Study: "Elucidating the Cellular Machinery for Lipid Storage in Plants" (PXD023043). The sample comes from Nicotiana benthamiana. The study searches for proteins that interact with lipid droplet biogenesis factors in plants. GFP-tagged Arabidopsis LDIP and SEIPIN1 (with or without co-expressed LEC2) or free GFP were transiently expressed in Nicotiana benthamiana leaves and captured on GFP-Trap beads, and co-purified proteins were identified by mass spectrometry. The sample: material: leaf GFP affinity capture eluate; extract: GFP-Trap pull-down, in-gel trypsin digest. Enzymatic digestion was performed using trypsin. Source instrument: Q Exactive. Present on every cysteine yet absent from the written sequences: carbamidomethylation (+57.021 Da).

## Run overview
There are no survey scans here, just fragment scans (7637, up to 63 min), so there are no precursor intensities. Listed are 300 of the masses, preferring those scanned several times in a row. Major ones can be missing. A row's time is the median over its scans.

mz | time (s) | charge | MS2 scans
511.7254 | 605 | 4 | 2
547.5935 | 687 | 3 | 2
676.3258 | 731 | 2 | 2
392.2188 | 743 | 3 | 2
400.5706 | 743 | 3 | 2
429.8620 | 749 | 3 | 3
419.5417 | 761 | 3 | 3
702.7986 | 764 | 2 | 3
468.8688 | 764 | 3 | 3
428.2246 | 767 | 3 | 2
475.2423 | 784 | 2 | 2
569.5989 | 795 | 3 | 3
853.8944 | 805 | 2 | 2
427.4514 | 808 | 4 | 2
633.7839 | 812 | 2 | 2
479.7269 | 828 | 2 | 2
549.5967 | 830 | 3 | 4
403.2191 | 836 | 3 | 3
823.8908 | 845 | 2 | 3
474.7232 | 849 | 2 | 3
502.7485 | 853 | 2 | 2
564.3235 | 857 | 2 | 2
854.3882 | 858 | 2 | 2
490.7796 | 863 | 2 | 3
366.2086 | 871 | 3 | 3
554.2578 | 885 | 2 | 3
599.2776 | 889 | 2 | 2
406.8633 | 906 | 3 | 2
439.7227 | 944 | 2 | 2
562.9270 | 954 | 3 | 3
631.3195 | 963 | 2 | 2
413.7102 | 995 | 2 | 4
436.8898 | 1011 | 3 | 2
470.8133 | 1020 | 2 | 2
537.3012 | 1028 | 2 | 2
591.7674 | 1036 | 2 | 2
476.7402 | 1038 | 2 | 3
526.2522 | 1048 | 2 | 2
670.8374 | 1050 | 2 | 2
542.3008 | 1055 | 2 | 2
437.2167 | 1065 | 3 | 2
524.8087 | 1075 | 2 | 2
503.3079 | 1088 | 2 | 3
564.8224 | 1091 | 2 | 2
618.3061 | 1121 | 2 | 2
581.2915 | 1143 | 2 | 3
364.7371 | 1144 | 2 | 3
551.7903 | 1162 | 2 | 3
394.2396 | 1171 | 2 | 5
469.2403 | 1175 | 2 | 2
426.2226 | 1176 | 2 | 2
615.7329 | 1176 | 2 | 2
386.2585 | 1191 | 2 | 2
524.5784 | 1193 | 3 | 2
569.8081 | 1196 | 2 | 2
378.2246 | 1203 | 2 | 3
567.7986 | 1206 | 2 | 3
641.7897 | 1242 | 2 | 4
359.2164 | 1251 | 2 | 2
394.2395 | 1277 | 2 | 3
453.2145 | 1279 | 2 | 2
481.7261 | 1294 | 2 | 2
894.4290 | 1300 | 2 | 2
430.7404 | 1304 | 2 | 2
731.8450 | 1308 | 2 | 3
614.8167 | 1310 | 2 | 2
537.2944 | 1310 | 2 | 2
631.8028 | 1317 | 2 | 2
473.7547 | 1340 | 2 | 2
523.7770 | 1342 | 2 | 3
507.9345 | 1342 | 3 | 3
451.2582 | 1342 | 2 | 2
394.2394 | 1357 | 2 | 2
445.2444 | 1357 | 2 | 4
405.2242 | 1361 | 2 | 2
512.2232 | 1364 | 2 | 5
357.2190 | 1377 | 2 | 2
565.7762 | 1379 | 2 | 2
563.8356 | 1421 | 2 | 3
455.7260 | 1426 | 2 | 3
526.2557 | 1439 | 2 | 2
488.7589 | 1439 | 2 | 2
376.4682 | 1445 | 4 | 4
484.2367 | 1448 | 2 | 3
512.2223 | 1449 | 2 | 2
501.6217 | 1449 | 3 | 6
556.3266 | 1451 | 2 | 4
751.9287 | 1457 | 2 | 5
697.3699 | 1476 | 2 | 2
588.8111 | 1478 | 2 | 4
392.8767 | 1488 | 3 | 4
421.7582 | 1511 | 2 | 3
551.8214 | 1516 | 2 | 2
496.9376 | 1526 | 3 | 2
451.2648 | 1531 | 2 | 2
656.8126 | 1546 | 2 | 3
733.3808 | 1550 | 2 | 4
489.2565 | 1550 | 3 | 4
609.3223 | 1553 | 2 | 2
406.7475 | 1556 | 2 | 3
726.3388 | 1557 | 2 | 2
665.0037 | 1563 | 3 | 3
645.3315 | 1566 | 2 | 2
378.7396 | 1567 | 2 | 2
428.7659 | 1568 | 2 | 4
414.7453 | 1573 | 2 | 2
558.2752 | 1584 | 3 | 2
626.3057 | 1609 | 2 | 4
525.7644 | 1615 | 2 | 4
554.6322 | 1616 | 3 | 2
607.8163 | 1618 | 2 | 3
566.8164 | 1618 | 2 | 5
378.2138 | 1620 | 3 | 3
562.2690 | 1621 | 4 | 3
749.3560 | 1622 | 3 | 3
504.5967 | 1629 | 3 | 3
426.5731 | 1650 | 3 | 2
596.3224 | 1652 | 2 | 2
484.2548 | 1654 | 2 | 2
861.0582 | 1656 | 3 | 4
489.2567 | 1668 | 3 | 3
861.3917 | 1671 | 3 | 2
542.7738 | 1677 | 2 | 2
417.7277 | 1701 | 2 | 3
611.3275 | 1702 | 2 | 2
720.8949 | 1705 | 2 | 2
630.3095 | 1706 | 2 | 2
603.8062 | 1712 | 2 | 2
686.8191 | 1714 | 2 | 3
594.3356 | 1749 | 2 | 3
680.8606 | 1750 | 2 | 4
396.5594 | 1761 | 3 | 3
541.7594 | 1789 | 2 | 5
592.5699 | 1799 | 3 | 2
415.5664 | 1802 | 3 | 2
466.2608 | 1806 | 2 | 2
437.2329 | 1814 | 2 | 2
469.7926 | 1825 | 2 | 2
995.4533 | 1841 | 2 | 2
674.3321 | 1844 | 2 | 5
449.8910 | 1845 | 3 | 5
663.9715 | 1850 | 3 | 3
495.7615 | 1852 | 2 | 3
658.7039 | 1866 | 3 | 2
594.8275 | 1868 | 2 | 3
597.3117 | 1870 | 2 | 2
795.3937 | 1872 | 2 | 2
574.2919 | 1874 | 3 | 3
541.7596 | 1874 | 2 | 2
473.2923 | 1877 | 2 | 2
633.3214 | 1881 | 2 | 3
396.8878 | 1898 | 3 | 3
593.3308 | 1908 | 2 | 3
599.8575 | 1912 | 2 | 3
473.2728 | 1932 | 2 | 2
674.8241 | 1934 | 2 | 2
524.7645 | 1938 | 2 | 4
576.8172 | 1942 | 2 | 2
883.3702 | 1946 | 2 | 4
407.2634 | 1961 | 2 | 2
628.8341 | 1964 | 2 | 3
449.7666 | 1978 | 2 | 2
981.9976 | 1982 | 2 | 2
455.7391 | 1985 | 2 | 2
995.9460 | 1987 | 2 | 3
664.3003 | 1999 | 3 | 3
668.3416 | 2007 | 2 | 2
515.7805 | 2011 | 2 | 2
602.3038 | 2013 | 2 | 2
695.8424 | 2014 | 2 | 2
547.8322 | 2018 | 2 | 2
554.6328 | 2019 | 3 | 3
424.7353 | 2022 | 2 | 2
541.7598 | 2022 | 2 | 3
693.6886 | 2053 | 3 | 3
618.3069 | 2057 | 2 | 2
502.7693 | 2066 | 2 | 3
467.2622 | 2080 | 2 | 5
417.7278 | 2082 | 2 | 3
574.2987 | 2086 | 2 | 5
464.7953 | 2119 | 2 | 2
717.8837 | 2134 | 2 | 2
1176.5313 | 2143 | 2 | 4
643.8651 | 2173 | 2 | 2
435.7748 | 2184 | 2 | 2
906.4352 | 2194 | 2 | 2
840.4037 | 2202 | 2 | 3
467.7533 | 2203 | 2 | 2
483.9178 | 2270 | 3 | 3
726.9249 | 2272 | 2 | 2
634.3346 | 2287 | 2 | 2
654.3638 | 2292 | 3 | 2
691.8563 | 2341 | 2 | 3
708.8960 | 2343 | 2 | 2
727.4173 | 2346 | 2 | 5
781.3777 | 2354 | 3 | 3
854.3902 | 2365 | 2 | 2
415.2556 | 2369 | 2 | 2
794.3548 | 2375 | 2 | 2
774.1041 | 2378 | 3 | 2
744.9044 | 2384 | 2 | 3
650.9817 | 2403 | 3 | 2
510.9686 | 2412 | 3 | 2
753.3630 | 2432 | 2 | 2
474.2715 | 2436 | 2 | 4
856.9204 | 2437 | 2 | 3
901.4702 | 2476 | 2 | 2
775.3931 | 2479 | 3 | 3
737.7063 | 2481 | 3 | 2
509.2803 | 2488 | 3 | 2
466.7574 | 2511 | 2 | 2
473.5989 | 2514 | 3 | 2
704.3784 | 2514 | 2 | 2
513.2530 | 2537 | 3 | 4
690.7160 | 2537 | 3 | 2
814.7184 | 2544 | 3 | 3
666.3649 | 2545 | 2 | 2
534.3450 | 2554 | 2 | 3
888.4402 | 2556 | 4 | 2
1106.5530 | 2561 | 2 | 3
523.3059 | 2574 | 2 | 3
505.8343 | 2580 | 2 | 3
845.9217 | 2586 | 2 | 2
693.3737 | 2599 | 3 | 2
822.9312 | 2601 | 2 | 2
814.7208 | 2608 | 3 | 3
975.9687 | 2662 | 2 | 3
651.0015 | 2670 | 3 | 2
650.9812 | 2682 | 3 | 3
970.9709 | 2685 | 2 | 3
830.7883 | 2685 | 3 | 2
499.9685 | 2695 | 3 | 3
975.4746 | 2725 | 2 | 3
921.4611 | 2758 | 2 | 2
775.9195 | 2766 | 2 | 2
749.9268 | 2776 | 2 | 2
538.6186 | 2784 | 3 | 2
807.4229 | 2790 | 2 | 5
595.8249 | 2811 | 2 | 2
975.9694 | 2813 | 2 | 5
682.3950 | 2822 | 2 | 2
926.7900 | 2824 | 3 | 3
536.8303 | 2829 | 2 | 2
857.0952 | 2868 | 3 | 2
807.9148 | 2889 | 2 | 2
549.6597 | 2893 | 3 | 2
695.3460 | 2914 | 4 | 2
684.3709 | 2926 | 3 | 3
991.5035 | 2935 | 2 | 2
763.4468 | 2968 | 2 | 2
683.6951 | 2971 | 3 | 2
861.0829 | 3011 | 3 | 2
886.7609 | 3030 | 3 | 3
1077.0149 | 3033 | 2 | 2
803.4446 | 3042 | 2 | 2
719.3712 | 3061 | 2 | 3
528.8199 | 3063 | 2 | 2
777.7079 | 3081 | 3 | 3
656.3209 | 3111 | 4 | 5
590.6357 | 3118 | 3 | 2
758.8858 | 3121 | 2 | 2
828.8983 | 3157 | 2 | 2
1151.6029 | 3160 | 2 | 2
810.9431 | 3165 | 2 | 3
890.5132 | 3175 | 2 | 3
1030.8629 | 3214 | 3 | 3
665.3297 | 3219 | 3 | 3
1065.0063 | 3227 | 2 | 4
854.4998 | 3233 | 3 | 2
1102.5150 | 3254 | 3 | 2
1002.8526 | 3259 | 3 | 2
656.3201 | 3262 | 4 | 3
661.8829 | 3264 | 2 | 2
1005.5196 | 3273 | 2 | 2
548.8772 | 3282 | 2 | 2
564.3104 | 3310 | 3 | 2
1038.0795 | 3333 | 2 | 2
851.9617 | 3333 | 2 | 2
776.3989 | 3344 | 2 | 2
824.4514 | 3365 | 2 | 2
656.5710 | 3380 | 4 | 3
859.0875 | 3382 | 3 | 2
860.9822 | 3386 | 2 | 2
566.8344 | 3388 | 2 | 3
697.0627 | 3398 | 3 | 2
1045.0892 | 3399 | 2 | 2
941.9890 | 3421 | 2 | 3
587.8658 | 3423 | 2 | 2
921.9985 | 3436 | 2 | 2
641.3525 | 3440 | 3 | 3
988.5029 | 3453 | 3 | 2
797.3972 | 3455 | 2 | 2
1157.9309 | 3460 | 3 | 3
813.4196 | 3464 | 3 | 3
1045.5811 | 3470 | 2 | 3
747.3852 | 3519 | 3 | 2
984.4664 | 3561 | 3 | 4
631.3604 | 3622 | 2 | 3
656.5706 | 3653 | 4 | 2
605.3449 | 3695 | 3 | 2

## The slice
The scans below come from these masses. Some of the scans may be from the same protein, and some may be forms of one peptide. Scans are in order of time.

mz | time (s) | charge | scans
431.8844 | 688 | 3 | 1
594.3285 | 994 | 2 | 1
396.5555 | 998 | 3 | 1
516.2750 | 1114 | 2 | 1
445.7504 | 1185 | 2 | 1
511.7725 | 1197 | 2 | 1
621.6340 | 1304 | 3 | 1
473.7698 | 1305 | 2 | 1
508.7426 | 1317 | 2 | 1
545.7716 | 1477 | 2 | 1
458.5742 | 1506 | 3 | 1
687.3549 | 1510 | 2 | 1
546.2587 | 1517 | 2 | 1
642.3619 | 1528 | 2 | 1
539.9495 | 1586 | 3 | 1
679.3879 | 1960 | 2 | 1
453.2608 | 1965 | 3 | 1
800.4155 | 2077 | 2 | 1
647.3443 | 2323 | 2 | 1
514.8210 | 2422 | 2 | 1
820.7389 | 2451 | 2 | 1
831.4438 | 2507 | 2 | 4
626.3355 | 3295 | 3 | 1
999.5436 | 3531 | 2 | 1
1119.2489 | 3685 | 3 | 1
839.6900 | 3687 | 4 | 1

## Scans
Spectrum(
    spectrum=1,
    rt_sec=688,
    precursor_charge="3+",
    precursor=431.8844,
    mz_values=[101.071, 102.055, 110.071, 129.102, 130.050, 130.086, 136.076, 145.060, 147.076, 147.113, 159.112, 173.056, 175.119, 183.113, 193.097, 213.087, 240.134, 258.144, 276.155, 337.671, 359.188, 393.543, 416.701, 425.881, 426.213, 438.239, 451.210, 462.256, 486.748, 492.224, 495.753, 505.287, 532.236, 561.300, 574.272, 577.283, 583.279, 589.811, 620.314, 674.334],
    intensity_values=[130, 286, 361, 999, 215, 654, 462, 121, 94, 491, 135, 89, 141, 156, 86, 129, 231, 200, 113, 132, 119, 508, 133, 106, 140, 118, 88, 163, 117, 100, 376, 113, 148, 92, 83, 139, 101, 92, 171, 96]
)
Leading candidate: MFVNKPDGMVR
Probability: 60%
Peak labels: 175.119 = y1 | 337.671 = y6++ | 359.188 = b6++ | 416.701 = b7++ | 425.881 = p-H2O+++ | 426.213 = p-NH3+++ | 462.256 = y4 | 492.224 = b4 | 577.283 = y5 | 620.314 = b5 | 674.334 = y6

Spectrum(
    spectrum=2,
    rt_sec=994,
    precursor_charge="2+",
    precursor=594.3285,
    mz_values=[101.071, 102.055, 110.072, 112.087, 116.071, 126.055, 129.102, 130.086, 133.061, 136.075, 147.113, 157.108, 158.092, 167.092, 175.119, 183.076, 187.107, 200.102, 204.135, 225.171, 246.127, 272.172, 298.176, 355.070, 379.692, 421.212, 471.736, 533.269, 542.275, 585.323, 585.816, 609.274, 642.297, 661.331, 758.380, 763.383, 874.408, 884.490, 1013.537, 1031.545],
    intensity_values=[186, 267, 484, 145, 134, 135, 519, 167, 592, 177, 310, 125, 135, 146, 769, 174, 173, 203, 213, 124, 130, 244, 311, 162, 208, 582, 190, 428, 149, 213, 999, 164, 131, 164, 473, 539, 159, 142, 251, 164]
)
Leading candidate: RLQALSSQER
Probability: 90%
Peak labels: 101.071 = Q immonium | 102.055 = E immonium | 112.087 = R-NH3 immonium | 157.108 = y1-H2O | 158.092 = y1-NH3 | 175.119 = y1 | 585.323 = p-H2O++ | 585.816 = p-NH3++ | 884.490 = b8 | 1013.537 = b9 | 1031.545 = y9

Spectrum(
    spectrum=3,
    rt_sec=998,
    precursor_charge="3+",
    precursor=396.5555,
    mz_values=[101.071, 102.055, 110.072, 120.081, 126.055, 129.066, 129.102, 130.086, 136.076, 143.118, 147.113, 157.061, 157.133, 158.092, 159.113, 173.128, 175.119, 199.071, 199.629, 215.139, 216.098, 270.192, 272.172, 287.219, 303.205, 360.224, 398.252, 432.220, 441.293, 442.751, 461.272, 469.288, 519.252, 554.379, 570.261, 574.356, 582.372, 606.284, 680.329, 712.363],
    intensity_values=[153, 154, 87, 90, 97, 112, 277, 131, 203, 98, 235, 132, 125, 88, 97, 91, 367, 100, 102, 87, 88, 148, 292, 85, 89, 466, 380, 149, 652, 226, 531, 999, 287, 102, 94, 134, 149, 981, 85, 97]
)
Leading candidate: RLQALSSQER
Probability: 99%
Peak labels: 101.071 = Q immonium | 102.055 = E immonium | 158.092 = y1-NH3 | 175.119 = y1 | 199.629 = b3++ | 216.098 = internal SQ | 270.192 = b2 | 398.252 = b3 | 432.220 = y3 | 441.293 = a4 | 442.751 = b8++ | 469.288 = b4 | 519.252 = y4 | 554.379 = a5 | 582.372 = b5 | 606.284 = y5

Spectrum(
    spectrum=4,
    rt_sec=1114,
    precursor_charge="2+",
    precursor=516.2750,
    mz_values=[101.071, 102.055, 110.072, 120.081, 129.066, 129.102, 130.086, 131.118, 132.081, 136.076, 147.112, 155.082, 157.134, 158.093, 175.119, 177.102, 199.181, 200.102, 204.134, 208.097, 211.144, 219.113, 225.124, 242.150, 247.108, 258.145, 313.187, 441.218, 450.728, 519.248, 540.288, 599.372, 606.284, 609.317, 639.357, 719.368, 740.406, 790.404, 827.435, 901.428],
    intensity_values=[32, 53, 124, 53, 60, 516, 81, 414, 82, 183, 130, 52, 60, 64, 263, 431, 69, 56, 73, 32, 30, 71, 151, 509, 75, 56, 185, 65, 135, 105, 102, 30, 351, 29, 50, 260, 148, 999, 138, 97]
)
Relative to scan 3, the neutral mass is about 156.11 Da lighter. The peaks in common include that scan's y1, y4 and y5. Shifted by that mass: scan 3's b3 to 242.150 (b2 here), b4 to 313.187 (b3 here).
Leading candidate: LQALSSQER
Probability: 90%
Peak labels: 101.071 = Q immonium | 102.055 = E immonium | 158.093 = y1-NH3 | 175.119 = y1 | 200.102 = internal QA | 225.124 = b2-NH3 | 242.150 = b2 | 313.187 = b3 | 450.728 = y8-H2O++ | 519.248 = y4 | 606.284 = y5 | 719.368 = y6 | 790.404 = y7 | 901.428 = y8-NH3

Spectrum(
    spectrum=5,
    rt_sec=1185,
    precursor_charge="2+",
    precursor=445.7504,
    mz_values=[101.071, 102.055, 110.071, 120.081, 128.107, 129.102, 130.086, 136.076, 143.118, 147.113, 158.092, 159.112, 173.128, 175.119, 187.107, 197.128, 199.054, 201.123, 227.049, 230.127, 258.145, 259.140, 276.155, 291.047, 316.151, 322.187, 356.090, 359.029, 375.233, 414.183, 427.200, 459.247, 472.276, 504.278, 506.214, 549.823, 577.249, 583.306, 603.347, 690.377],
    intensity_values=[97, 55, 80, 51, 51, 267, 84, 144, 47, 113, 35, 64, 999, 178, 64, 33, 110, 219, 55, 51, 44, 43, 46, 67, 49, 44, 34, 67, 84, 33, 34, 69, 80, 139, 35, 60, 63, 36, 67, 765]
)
Leading candidate: TVSVEVTR
Probability: 99%
Peak labels: 102.055 = E immonium | 158.092 = y1-NH3 | 159.112 = internal VS-CO | 173.128 = a2 | 175.119 = y1 | 187.107 = internal VS | 201.123 = b2 | 259.140 = y2-NH3 | 316.151 = internal SVE | 375.233 = y3 | 504.278 = y4 | 603.347 = y5 | 690.377 = y6

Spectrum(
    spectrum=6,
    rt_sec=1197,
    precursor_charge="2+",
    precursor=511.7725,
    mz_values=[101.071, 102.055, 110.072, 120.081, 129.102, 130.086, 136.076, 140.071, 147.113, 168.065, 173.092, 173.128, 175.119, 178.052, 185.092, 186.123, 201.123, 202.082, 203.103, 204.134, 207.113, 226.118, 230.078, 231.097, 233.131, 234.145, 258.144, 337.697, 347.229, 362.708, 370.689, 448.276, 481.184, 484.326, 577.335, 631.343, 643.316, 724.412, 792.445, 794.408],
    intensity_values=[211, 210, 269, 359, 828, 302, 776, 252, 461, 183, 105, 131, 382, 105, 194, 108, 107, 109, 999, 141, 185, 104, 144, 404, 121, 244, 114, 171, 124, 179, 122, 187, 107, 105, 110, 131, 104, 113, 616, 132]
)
Leading candidate: TEGSSITLSK
Probability: 99%
Peak labels: 102.055 = E immonium | 129.102 = y1-H2O | 130.086 = y1-NH3 | 147.113 = y1 | 203.103 = a2 | 231.097 = b2 | 234.145 = y2 | 347.229 = y3 | 448.276 = y4 | 792.445 = y8

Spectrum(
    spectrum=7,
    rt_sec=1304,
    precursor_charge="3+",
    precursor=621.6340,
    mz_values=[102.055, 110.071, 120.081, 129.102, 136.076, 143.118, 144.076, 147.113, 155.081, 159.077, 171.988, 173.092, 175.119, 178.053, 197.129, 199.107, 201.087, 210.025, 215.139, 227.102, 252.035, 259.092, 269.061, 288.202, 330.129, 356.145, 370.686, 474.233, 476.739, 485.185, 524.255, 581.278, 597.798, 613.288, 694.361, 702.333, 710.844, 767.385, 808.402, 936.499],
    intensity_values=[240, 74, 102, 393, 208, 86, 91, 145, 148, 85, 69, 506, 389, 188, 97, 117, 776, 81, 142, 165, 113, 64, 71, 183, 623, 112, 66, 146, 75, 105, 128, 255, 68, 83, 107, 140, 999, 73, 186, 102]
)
Leading candidate: AEEIPEEEKNLGPHDR
Probability: 99%
Peak labels: 102.055 = E immonium | 110.071 = H immonium | 155.081 = internal GP | 173.092 = a2 | 175.119 = y1 | 199.107 = internal PE-CO | 201.087 = b2 | 227.102 = internal PE | 259.092 = internal EE | 330.129 = b3 | 356.145 = internal PEE | 485.185 = internal PEEE | 524.255 = y4 | 581.278 = y5 | 597.798 = y10++ | 694.361 = y6 | 702.333 = y12-NH3++ | 710.844 = y12++ | 767.385 = y13++ | 808.402 = y7 | 936.499 = y8

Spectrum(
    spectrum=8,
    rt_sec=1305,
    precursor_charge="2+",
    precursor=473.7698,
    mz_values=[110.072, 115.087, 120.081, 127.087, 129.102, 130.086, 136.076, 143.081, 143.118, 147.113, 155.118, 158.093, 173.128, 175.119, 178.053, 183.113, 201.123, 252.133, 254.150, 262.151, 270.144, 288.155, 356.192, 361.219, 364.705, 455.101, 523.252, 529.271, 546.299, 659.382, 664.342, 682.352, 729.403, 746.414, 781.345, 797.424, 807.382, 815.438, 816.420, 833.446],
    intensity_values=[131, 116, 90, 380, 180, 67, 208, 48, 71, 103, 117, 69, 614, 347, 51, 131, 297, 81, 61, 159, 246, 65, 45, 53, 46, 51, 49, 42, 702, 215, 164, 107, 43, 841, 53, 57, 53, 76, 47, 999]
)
Leading candidate: ISSLANSVR
Probability: 99%
Peak labels: 158.093 = y1-NH3 | 173.128 = a2 | 175.119 = y1 | 183.113 = b2-H2O | 201.123 = b2 | 270.144 = b3-H2O | 288.155 = b3 | 361.219 = y3 | 364.705 = y7-H2O++ | 529.271 = y5-NH3 | 546.299 = y5 | 659.382 = y6 | 746.414 = y7 | 815.438 = y8-H2O | 816.420 = y8-NH3 | 833.446 = y8

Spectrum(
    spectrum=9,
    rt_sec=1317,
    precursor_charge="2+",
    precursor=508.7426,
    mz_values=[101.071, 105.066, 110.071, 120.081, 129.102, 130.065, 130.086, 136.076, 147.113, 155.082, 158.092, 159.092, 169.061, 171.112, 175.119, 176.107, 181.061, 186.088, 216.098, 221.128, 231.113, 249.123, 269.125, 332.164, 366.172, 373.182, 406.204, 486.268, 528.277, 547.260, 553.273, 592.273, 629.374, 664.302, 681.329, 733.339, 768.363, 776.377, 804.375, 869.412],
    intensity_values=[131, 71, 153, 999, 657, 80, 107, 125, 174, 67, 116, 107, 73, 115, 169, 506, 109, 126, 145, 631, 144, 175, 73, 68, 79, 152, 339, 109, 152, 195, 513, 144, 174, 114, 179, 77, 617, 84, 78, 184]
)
Leading candidate: FTSQFSSGR
Probability: 99%
Peak labels: 101.071 = Q immonium | 120.081 = F immonium | 158.092 = y1-NH3 | 175.119 = y1 | 216.098 = internal SQ | 221.128 = a2 | 231.113 = b2-H2O | 249.123 = b2 | 332.164 = y6-H2O++ | 406.204 = y4 | 553.273 = y5 | 664.302 = y6-NH3 | 681.329 = y6 | 768.363 = y7 | 869.412 = y8

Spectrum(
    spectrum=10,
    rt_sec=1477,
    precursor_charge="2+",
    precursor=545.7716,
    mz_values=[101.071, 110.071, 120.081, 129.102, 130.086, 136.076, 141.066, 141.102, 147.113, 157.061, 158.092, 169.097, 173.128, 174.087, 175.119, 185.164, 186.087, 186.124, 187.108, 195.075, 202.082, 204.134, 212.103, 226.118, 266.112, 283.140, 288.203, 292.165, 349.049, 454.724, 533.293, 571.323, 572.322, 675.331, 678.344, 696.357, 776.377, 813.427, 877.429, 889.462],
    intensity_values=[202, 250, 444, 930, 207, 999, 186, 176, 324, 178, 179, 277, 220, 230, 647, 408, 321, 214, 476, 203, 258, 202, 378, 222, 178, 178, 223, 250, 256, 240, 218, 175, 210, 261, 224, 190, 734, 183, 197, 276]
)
Leading candidate: NSLTEEELR
Probability: 99%
Peak labels: 158.092 = y1-NH3 | 174.087 = a2 | 175.119 = y1 | 202.082 = b2 | 288.203 = y2 | 675.331 = y5 | 776.377 = y6 | 889.462 = y7

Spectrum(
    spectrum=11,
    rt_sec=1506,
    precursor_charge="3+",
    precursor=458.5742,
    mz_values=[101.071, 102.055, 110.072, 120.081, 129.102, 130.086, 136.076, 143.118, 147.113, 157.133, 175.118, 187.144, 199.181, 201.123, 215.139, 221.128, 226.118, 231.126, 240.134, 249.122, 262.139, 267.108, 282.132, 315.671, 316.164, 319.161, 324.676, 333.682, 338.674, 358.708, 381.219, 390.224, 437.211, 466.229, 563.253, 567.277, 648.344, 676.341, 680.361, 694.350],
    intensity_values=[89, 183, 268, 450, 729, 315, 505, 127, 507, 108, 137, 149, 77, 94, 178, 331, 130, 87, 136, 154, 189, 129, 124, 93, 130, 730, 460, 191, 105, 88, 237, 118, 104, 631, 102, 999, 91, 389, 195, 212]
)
Leading candidate: EKHEGLITFGDK
Probability: 99%
Peak labels: 102.055 = a1 | 110.072 = H immonium | 120.081 = F immonium | 129.102 = y1-H2O | 130.086 = y1-NH3 | 147.113 = y1 | 187.144 = internal IT-CO | 215.139 = internal IT | 221.128 = internal TF-CO | 240.134 = b2-H2O | 249.122 = internal TF | 262.139 = y2 | 267.108 = internal HE | 282.132 = b5-H2O++ | 319.161 = y3 | 338.674 = b6-H2O++ | 437.211 = internal HEGL | 466.229 = y4 | 563.253 = b5-H2O | 567.277 = y5 | 676.341 = b6-H2O | 680.361 = y6 | 694.350 = b6

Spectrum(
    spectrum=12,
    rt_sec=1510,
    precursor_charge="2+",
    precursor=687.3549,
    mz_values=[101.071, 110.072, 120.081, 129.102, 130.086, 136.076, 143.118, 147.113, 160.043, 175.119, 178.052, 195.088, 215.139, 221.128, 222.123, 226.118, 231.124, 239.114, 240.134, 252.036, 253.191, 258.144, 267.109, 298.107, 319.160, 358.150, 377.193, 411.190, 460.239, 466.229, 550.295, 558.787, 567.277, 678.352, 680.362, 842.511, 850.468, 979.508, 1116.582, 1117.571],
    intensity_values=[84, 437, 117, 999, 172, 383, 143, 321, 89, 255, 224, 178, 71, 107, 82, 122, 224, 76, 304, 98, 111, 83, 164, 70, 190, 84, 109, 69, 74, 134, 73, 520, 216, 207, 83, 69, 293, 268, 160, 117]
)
Same neutral mass as scan 11, at another charge and at about the same time. The peaks in common include scan 11's y1, y3, y4, y5 and y6.
Leading candidate: EKHEGLITFGDK
Probability: 99%
Peak labels: 110.072 = H immonium | 120.081 = F immonium | 129.102 = y1-H2O | 130.086 = y1-NH3 | 147.113 = y1 | 215.139 = internal IT | 239.114 = internal HE-CO | 240.134 = b2-H2O | 258.144 = b2 | 267.109 = internal HE | 319.160 = y3 | 377.193 = b3-H2O | 466.229 = y4 | 558.787 = y10++ | 567.277 = y5 | 678.352 = p-H2O++ | 680.362 = y6 | 850.468 = y8 | 979.508 = y9

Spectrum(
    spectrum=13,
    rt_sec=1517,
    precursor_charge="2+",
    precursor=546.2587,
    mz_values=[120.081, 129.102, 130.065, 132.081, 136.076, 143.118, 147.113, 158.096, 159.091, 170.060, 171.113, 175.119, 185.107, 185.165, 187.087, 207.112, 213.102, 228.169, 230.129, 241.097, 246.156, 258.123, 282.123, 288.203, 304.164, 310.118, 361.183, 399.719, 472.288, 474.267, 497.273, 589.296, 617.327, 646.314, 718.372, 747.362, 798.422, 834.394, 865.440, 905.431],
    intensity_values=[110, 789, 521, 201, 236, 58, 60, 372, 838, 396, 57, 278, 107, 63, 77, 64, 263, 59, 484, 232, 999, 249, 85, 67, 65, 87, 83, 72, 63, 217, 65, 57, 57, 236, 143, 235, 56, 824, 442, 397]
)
Leading candidate: WASTGDIDAR
Probability: 99%
Peak labels: 159.091 = W immonium | 175.119 = y1 | 230.129 = a2 | 246.156 = y2 | 258.123 = b2 | 361.183 = y3 | 474.267 = y4 | 589.296 = y5 | 646.314 = y6 | 747.362 = y7 | 834.394 = y8 | 905.431 = y9

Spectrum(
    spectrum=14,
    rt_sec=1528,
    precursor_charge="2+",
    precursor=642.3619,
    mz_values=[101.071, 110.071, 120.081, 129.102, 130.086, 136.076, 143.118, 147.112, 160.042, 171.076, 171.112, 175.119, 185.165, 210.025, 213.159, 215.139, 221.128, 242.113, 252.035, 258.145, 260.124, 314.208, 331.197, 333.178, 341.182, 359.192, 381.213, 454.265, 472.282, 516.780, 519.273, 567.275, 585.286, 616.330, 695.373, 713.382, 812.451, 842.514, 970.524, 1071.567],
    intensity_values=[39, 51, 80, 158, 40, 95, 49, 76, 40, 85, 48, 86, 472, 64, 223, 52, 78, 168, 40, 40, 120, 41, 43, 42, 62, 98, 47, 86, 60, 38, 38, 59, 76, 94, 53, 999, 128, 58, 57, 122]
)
Leading candidate: VITSAVPPSVGEK
Probability: 99%
Peak labels: 129.102 = y1-H2O | 130.086 = y1-NH3 | 143.118 = internal AV-CO | 147.112 = y1 | 171.112 = internal AV | 185.165 = a2 | 213.159 = b2 | 215.139 = internal IT | 242.113 = internal TSA-H2O | 258.145 = y2-H2O | 260.124 = internal TSA | 314.208 = b3 | 333.178 = y3 | 341.182 = internal PSVG | 359.192 = internal TSAV | 381.213 = internal VPPS | 454.265 = b5-H2O | 519.273 = y5 | 567.275 = internal PPSVGE | 616.330 = y6 | 695.373 = y7-H2O | 713.382 = y7 | 812.451 = y8 | 970.524 = y10 | 1071.567 = y11

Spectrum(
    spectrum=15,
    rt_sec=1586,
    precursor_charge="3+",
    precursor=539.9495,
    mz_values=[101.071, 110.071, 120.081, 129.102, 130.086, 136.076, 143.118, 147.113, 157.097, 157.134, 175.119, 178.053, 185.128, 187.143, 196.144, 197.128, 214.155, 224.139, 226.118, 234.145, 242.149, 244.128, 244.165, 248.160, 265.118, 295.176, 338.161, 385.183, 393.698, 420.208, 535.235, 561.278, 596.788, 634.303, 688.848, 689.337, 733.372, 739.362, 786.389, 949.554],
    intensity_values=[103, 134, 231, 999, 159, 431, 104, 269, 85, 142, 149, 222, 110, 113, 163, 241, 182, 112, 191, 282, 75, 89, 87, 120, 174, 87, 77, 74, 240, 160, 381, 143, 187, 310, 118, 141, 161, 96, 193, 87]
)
Leading candidate: QLALTDDKVVN[Deamidated]GESK
Probability: 99%
Peak labels: 101.071 = a1 | 129.102 = y1-H2O | 130.086 = y1-NH3 | 147.113 = y1 | 214.155 = a2 | 224.139 = b2-H2O | 234.145 = y2 | 242.149 = b2 | 295.176 = b3-H2O | 420.208 = y4 | 535.235 = y5 | 596.788 = y11++ | 634.303 = y6 | 688.848 = y13++ | 733.372 = y7 | 739.362 = b7-H2O

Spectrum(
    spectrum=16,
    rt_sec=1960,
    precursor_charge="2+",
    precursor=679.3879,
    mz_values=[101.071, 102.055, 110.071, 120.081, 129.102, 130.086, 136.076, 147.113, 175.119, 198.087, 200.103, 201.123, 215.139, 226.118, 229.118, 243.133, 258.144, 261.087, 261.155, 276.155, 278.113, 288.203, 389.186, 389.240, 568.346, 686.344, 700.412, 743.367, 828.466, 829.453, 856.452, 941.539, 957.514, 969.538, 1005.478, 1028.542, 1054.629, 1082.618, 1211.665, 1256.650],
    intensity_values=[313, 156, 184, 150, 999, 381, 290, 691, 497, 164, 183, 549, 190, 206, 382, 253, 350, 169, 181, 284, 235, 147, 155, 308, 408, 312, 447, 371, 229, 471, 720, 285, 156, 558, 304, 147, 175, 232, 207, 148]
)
Leading candidate: RTELADGIILEK
Probability: 99%
Peak labels: 102.055 = E immonium | 129.102 = y1-H2O | 130.086 = y1-NH3 | 147.113 = y1 | 258.144 = y2-H2O | 276.155 = y2 | 389.240 = y3 | 686.344 = b6 | 743.367 = b7 | 856.452 = b8 | 941.539 = a9 | 969.538 = b9 | 1054.629 = a10 | 1082.618 = b10 | 1211.665 = b11

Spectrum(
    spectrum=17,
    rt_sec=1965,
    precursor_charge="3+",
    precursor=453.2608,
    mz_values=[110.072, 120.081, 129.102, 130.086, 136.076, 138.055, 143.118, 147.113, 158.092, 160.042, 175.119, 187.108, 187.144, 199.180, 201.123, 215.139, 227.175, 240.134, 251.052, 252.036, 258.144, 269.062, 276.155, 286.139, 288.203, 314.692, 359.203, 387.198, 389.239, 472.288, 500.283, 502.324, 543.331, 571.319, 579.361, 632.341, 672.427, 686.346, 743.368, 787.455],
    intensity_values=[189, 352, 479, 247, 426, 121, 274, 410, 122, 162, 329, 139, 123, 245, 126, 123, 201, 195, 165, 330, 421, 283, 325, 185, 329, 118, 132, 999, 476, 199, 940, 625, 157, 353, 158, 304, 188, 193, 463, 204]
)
The same neutral mass as scan 16, at another charge and at about the same time. The peaks in common include that scan's b6, b7, y1, y2 and y3.
Leading candidate: RTELADGIILEK
Probability: 99%
Peak labels: 129.102 = y1-H2O | 130.086 = y1-NH3 | 147.113 = y1 | 199.180 = internal II-CO | 227.175 = internal II | 258.144 = y2-H2O | 276.155 = y2 | 286.139 = internal DGI | 359.203 = a3 | 387.198 = b3 | 389.239 = y3 | 472.288 = a4 | 500.283 = b4 | 502.324 = y4 | 571.319 = b5 | 672.427 = y6 | 686.346 = b6 | 743.368 = b7 | 787.455 = y7

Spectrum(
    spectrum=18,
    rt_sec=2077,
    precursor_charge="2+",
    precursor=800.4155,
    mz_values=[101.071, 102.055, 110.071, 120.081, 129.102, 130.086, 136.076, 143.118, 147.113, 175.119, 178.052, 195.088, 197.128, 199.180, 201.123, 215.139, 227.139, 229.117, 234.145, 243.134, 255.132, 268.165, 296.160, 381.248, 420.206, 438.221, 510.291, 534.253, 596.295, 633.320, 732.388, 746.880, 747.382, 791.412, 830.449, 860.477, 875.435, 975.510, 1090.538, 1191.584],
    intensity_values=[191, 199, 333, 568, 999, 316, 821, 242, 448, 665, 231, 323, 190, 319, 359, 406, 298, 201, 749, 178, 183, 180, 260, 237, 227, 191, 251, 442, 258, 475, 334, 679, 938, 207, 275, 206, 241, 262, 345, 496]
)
Relative to scan 15, the neutral mass is about 18.01 Da lighter. Recurring here: that scan's y1, y2 and y4.
Leading candidate: [Gln->pyro-Glu]-QLALTDDKVVNGESK
Probability: 99%
Peak labels: 101.071 = Q immonium | 102.055 = E immonium | 129.102 = y1-H2O | 130.086 = y1-NH3 | 147.113 = y1 | 197.128 = a2 | 234.145 = y2 | 268.165 = a3 | 296.160 = b3 | 420.206 = y4 | 510.291 = b5 | 534.253 = y5 | 596.295 = y11++ | 633.320 = y6 | 732.388 = y7 | 791.412 = p-H2O++ | 860.477 = y8 | 975.510 = y9 | 1090.538 = y10 | 1191.584 = y11

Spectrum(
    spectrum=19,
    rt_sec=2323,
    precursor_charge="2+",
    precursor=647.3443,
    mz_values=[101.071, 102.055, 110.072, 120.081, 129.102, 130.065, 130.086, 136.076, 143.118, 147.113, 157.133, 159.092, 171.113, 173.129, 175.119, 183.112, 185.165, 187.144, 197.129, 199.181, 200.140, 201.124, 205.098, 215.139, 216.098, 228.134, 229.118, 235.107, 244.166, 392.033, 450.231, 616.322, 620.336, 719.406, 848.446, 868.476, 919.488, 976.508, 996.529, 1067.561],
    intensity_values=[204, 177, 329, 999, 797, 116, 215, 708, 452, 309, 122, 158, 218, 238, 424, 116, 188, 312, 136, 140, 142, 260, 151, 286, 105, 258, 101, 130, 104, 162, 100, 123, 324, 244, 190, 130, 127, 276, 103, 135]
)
Leading candidate: FGLGAEVGISTSR
Probability: 99%
Peak labels: 102.055 = E immonium | 120.081 = F immonium | 175.119 = y1 | 205.098 = b2 | 228.134 = internal GLG | 450.231 = y4 | 620.336 = y6 | 719.406 = y7 | 848.446 = y8 | 919.488 = y9 | 976.508 = y10

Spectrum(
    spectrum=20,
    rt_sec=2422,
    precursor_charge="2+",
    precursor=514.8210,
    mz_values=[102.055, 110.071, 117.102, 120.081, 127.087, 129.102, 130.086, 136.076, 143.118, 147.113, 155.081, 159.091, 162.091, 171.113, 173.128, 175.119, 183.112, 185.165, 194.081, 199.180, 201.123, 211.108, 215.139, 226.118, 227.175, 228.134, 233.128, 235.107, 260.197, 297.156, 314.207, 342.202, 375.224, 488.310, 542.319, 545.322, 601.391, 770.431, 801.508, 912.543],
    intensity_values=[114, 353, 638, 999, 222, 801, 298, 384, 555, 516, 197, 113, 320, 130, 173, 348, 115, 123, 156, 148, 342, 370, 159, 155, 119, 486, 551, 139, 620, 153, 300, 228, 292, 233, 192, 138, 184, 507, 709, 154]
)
Leading candidate: VQSLLIDIK
Probability: 99%
Peak labels: 129.102 = y1-H2O | 130.086 = y1-NH3 | 147.113 = y1 | 211.108 = b2-NH3 | 228.134 = b2 | 260.197 = y2 | 297.156 = b3-H2O | 314.207 = internal SLL | 342.202 = internal LID | 375.224 = y3 | 488.310 = y4 | 601.391 = y5 | 801.508 = y7 | 912.543 = y8-NH3

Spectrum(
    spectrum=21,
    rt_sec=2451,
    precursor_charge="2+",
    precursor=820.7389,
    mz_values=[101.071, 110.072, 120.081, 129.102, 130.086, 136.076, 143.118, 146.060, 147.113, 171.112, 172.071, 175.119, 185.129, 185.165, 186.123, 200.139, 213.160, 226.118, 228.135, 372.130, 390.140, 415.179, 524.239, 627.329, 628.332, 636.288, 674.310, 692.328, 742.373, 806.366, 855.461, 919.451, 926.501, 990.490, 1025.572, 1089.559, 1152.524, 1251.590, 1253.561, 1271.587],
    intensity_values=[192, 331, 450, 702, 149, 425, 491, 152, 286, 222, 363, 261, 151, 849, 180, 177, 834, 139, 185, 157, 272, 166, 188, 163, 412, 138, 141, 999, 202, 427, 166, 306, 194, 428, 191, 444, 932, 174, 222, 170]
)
Leading candidate: unidentified

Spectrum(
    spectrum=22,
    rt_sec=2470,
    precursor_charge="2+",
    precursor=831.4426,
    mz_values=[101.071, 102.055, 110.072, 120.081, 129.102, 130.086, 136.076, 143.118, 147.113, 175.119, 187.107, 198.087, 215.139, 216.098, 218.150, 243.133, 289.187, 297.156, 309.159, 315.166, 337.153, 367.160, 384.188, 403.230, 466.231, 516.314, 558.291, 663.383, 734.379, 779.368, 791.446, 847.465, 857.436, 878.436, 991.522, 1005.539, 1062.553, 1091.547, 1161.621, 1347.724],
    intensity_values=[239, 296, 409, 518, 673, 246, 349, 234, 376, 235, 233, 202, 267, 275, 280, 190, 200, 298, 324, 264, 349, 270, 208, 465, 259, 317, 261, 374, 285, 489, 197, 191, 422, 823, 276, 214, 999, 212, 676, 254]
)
Leading candidate: no peptide assigned

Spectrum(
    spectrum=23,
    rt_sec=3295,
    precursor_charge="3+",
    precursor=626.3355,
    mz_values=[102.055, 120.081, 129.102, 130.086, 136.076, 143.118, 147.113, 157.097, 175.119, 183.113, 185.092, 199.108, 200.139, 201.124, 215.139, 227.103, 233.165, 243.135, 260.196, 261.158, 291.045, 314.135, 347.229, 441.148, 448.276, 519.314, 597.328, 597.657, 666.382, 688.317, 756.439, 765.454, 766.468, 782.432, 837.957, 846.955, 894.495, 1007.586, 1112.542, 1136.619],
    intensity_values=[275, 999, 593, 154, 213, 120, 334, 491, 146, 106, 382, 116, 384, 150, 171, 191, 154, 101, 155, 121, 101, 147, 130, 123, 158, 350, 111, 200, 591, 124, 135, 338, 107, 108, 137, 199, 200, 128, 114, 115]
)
Leading candidate: SPEEGLKELEVFATSLK
Probability: 99%
Peak labels: 102.055 = E immonium | 120.081 = F immonium | 129.102 = y1-H2O | 130.086 = y1-NH3 | 147.113 = y1 | 157.097 = a2 | 183.113 = internal SL-H2O | 185.092 = b2 | 199.108 = internal PE-CO | 201.124 = internal SL | 215.139 = internal EL-CO | 227.103 = internal PE | 243.135 = internal EL | 260.196 = y2 | 314.135 = b3 | 347.229 = y3 | 448.276 = y4 | 519.314 = y5 | 597.328 = y16+++ | 597.657 = y16+++ 13C | 666.382 = y6 | 765.454 = y7 | 782.432 = y14++ | 837.957 = y15-H2O++ | 846.955 = y15++ | 894.495 = y8 | 1007.586 = y9 | 1112.542 = b10 | 1136.619 = y10

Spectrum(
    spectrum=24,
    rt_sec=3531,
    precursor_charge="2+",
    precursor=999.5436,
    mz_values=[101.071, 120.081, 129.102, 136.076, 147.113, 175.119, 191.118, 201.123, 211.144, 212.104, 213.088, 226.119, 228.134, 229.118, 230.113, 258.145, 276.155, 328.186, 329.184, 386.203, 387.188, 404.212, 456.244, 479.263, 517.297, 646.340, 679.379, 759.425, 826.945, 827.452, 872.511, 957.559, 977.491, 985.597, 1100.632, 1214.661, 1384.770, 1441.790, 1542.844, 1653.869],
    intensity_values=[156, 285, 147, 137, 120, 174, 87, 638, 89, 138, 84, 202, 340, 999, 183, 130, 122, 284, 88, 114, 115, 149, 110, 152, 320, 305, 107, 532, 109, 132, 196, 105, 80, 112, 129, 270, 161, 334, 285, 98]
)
Leading candidate: DLVQTGGLNDLILELQEK
Probability: 99%
Peak labels: 101.071 = Q immonium | 129.102 = y1-H2O | 147.113 = y1 | 201.123 = a2 | 212.104 = internal QT-H2O | 228.134 = internal VQ | 229.118 = b2 | 230.113 = internal QT | 258.145 = y2-H2O | 276.155 = y2 | 328.186 = b3 | 329.184 = internal VQT | 386.203 = y3-H2O | 387.188 = y3-NH3 | 404.212 = y3 | 456.244 = b4 | 517.297 = y4 | 646.340 = y5 | 759.425 = y6 | 826.945 = y15-H2O++ | 827.452 = y15-H2O++ 13C | 872.511 = y7 | 985.597 = y8 | 1214.661 = y10 | 1384.770 = y12 | 1441.790 = y13 | 1542.844 = y14 | 1653.869 = y15-NH3

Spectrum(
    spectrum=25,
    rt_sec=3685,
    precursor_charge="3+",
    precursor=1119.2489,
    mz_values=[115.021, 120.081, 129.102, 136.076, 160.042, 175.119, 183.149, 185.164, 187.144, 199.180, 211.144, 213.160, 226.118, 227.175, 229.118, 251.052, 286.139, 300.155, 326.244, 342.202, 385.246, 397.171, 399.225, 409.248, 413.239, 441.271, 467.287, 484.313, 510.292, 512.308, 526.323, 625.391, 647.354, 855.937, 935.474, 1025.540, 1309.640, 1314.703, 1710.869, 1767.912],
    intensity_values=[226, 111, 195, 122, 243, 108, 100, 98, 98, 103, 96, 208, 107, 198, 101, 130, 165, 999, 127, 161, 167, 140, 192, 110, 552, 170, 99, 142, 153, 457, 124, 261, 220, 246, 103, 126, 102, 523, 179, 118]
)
Leading candidate: ADLLVLLSDVDGLYTGPPSDPQSELIHTYVK
Probability: 90%
Peak labels: 129.102 = y1-H2O | 136.076 = Y immonium | 185.164 = internal LV-CO | 199.180 = internal LL-CO | 213.160 = internal LV | 226.118 = internal PQ | 227.175 = internal LL | 229.118 = internal DL | 286.139 = internal DGL | 300.155 = b3 | 326.244 = internal LLV | 342.202 = internal DLL | 385.246 = a4 | 397.171 = internal PPSD | 409.248 = y3 | 413.239 = b4 | 441.271 = internal DLLV | 484.313 = a5 | 510.292 = y4 | 512.308 = b5 | 625.391 = b6 | 647.354 = y5 | 855.937 = y15++ | 1309.640 = y24++ | 1314.703 = y11 | 1710.869 = y15

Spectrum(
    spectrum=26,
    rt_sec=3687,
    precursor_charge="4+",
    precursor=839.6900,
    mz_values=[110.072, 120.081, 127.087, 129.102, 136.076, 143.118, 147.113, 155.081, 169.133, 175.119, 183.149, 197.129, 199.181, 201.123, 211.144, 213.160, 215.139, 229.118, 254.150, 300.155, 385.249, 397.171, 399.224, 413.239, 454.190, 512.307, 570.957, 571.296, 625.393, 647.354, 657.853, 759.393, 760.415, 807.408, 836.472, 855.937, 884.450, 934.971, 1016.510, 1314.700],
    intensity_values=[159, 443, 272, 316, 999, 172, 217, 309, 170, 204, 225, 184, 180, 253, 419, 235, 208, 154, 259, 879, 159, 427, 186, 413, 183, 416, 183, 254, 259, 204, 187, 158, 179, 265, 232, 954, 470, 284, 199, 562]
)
Same neutral mass as scan 25, at another charge and at about the same time. Shared peaks include that scan's b3, b4, b5, b6, y5, y11 and y15++.
Leading candidate: ADLLVLLSDVDGLYTGPPSDPQSELIHTYVK
Probability: 90%
Peak labels: 110.072 = H immonium | 127.087 = internal GP-CO | 129.102 = y1-H2O | 136.076 = Y immonium | 147.113 = y1 | 155.081 = internal GP | 201.123 = internal LS | 213.160 = internal LV | 229.118 = internal DL | 254.150 = y6+++ | 300.155 = b3 | 397.171 = internal PPSD | 413.239 = b4 | 512.307 = b5 | 570.957 = y15+++ | 571.296 = y15+++ 13C | 625.393 = b6 | 647.354 = y5 | 657.853 = y11++ | 807.408 = y14++ | 855.937 = y15++ | 884.450 = y16++ | 934.971 = y17++ | 1016.510 = y18++ | 1314.700 = y11

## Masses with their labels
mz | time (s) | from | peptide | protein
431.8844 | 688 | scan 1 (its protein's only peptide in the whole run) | MFVNKPDGMVR (uncertain) | Uncharacterized protein LOC104248971 (A0A1U7YY22), if the peptide is right (rests on one peptide)
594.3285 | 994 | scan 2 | RLQALSSQER | Delta-1-pyrroline-5-carboxylate synthase (A0A1S4AGF4)
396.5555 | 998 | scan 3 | RLQALSSQER | Delta-1-pyrroline-5-carboxylate synthase (A0A1S4AGF4)
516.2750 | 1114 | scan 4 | LQALSSQER | Delta-1-pyrroline-5-carboxylate synthase (A0A1S4AGF4)
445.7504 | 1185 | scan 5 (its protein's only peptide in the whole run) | TVSVEVTR | Small ribosomal subunit protein uS17c (A0A1U7WLQ4) (rests on one peptide)
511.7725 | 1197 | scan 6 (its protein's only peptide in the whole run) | TEGSSITLSK | Zeaxanthin epoxidase, chloroplastic-like (A0A1U7VX25) (rests on one peptide)
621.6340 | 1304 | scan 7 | AEEIPEEEKNLGPHDR | ubiquitinyl hydrolase 1 (A0A1U7XTC5)
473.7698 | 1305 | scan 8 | ISSLANSVR | Delta-1-pyrroline-5-carboxylate synthase (A0A1S4AGF4)
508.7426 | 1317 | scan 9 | FTSQFSSGR | phenylalanine--tRNA ligase (A0A1U7X6T7)
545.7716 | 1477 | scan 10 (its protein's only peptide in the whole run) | NSLTEEELR | UDP-galactose transporter 2-like (A0A1U7WNG0) (rests on one peptide)
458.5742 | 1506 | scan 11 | EKHEGLITFGDK | Delta-1-pyrroline-5-carboxylate synthase (A0A1S4AGF4)
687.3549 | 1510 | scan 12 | EKHEGLITFGDK | Delta-1-pyrroline-5-carboxylate synthase (A0A1S4AGF4)
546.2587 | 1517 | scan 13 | WASTGDIDAR | Delta-1-pyrroline-5-carboxylate synthase (A0A1S4AGF4)
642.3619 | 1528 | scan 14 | VITSAVPPSVGEK | Delta-1-pyrroline-5-carboxylate synthase (A0A1S4AGF4)
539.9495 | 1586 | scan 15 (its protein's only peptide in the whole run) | QLALTDDKVVN[Deamidated]GESK | Acyl carrier protein (A0A1U7VX09) (rests on one peptide)
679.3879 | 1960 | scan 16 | RTELADGIILEK | Delta-1-pyrroline-5-carboxylate synthase (A0A1S4AGF4)
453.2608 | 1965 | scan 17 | RTELADGIILEK | Delta-1-pyrroline-5-carboxylate synthase (A0A1S4AGF4)
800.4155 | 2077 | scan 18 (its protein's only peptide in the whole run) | [Gln->pyro-Glu]-QLALTDDKVVNGESK | Acyl carrier protein (A0A1U7VX09) (rests on one peptide)
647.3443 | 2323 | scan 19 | FGLGAEVGISTSR | Delta-1-pyrroline-5-carboxylate synthase (A0A1S4AGF4)
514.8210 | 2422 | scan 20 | VQSLLIDIK | Tryptophan synthase alpha chain-like isoform X1 (A0A1U7XD19)
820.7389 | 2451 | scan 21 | unlabelled | -
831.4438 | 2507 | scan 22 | unlabelled | -
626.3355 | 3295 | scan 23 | SPEEGLKELEVFATSLK | Tryptophan synthase alpha chain-like isoform X1 (A0A1U7XD19)
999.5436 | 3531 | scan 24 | DLVQTGGLNDLILELQEK | Delta-1-pyrroline-5-carboxylate synthase (A0A1S4AGF4)
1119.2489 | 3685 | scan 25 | ADLLVLLSDVDGLYTGPPSDPQSELIHTYVK | Delta-1-pyrroline-5-carboxylate synthase (A0A1S4AGF4)
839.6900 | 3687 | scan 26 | ADLLVLLSDVDGLYTGPPSDPQSELIHTYVK | Delta-1-pyrroline-5-carboxylate synthase (A0A1S4AGF4)

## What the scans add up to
- Scans 2, 3, 4, 8, 11, 12, 13, 14, 16, 17, 19, 24, 25 and 26: 10 peptides of Delta-1-pyrroline-5-carboxylate synthase (LOC107797411, A0A1S4AGF4, Nicotiana tabacum). These scans cover residues 193-235, 291-300, 312-321, 370-378, 393-404, 455-467, 558-575 and 666-678 of its 721 residues.
- Scans 20 and 23: 2 peptides of Tryptophan synthase alpha chain-like isoform X1 (LOC104233197, A0A1U7XD19, Nicotiana sylvestris). These scans cover residues 241-249 and 294-310 of its 314 residues.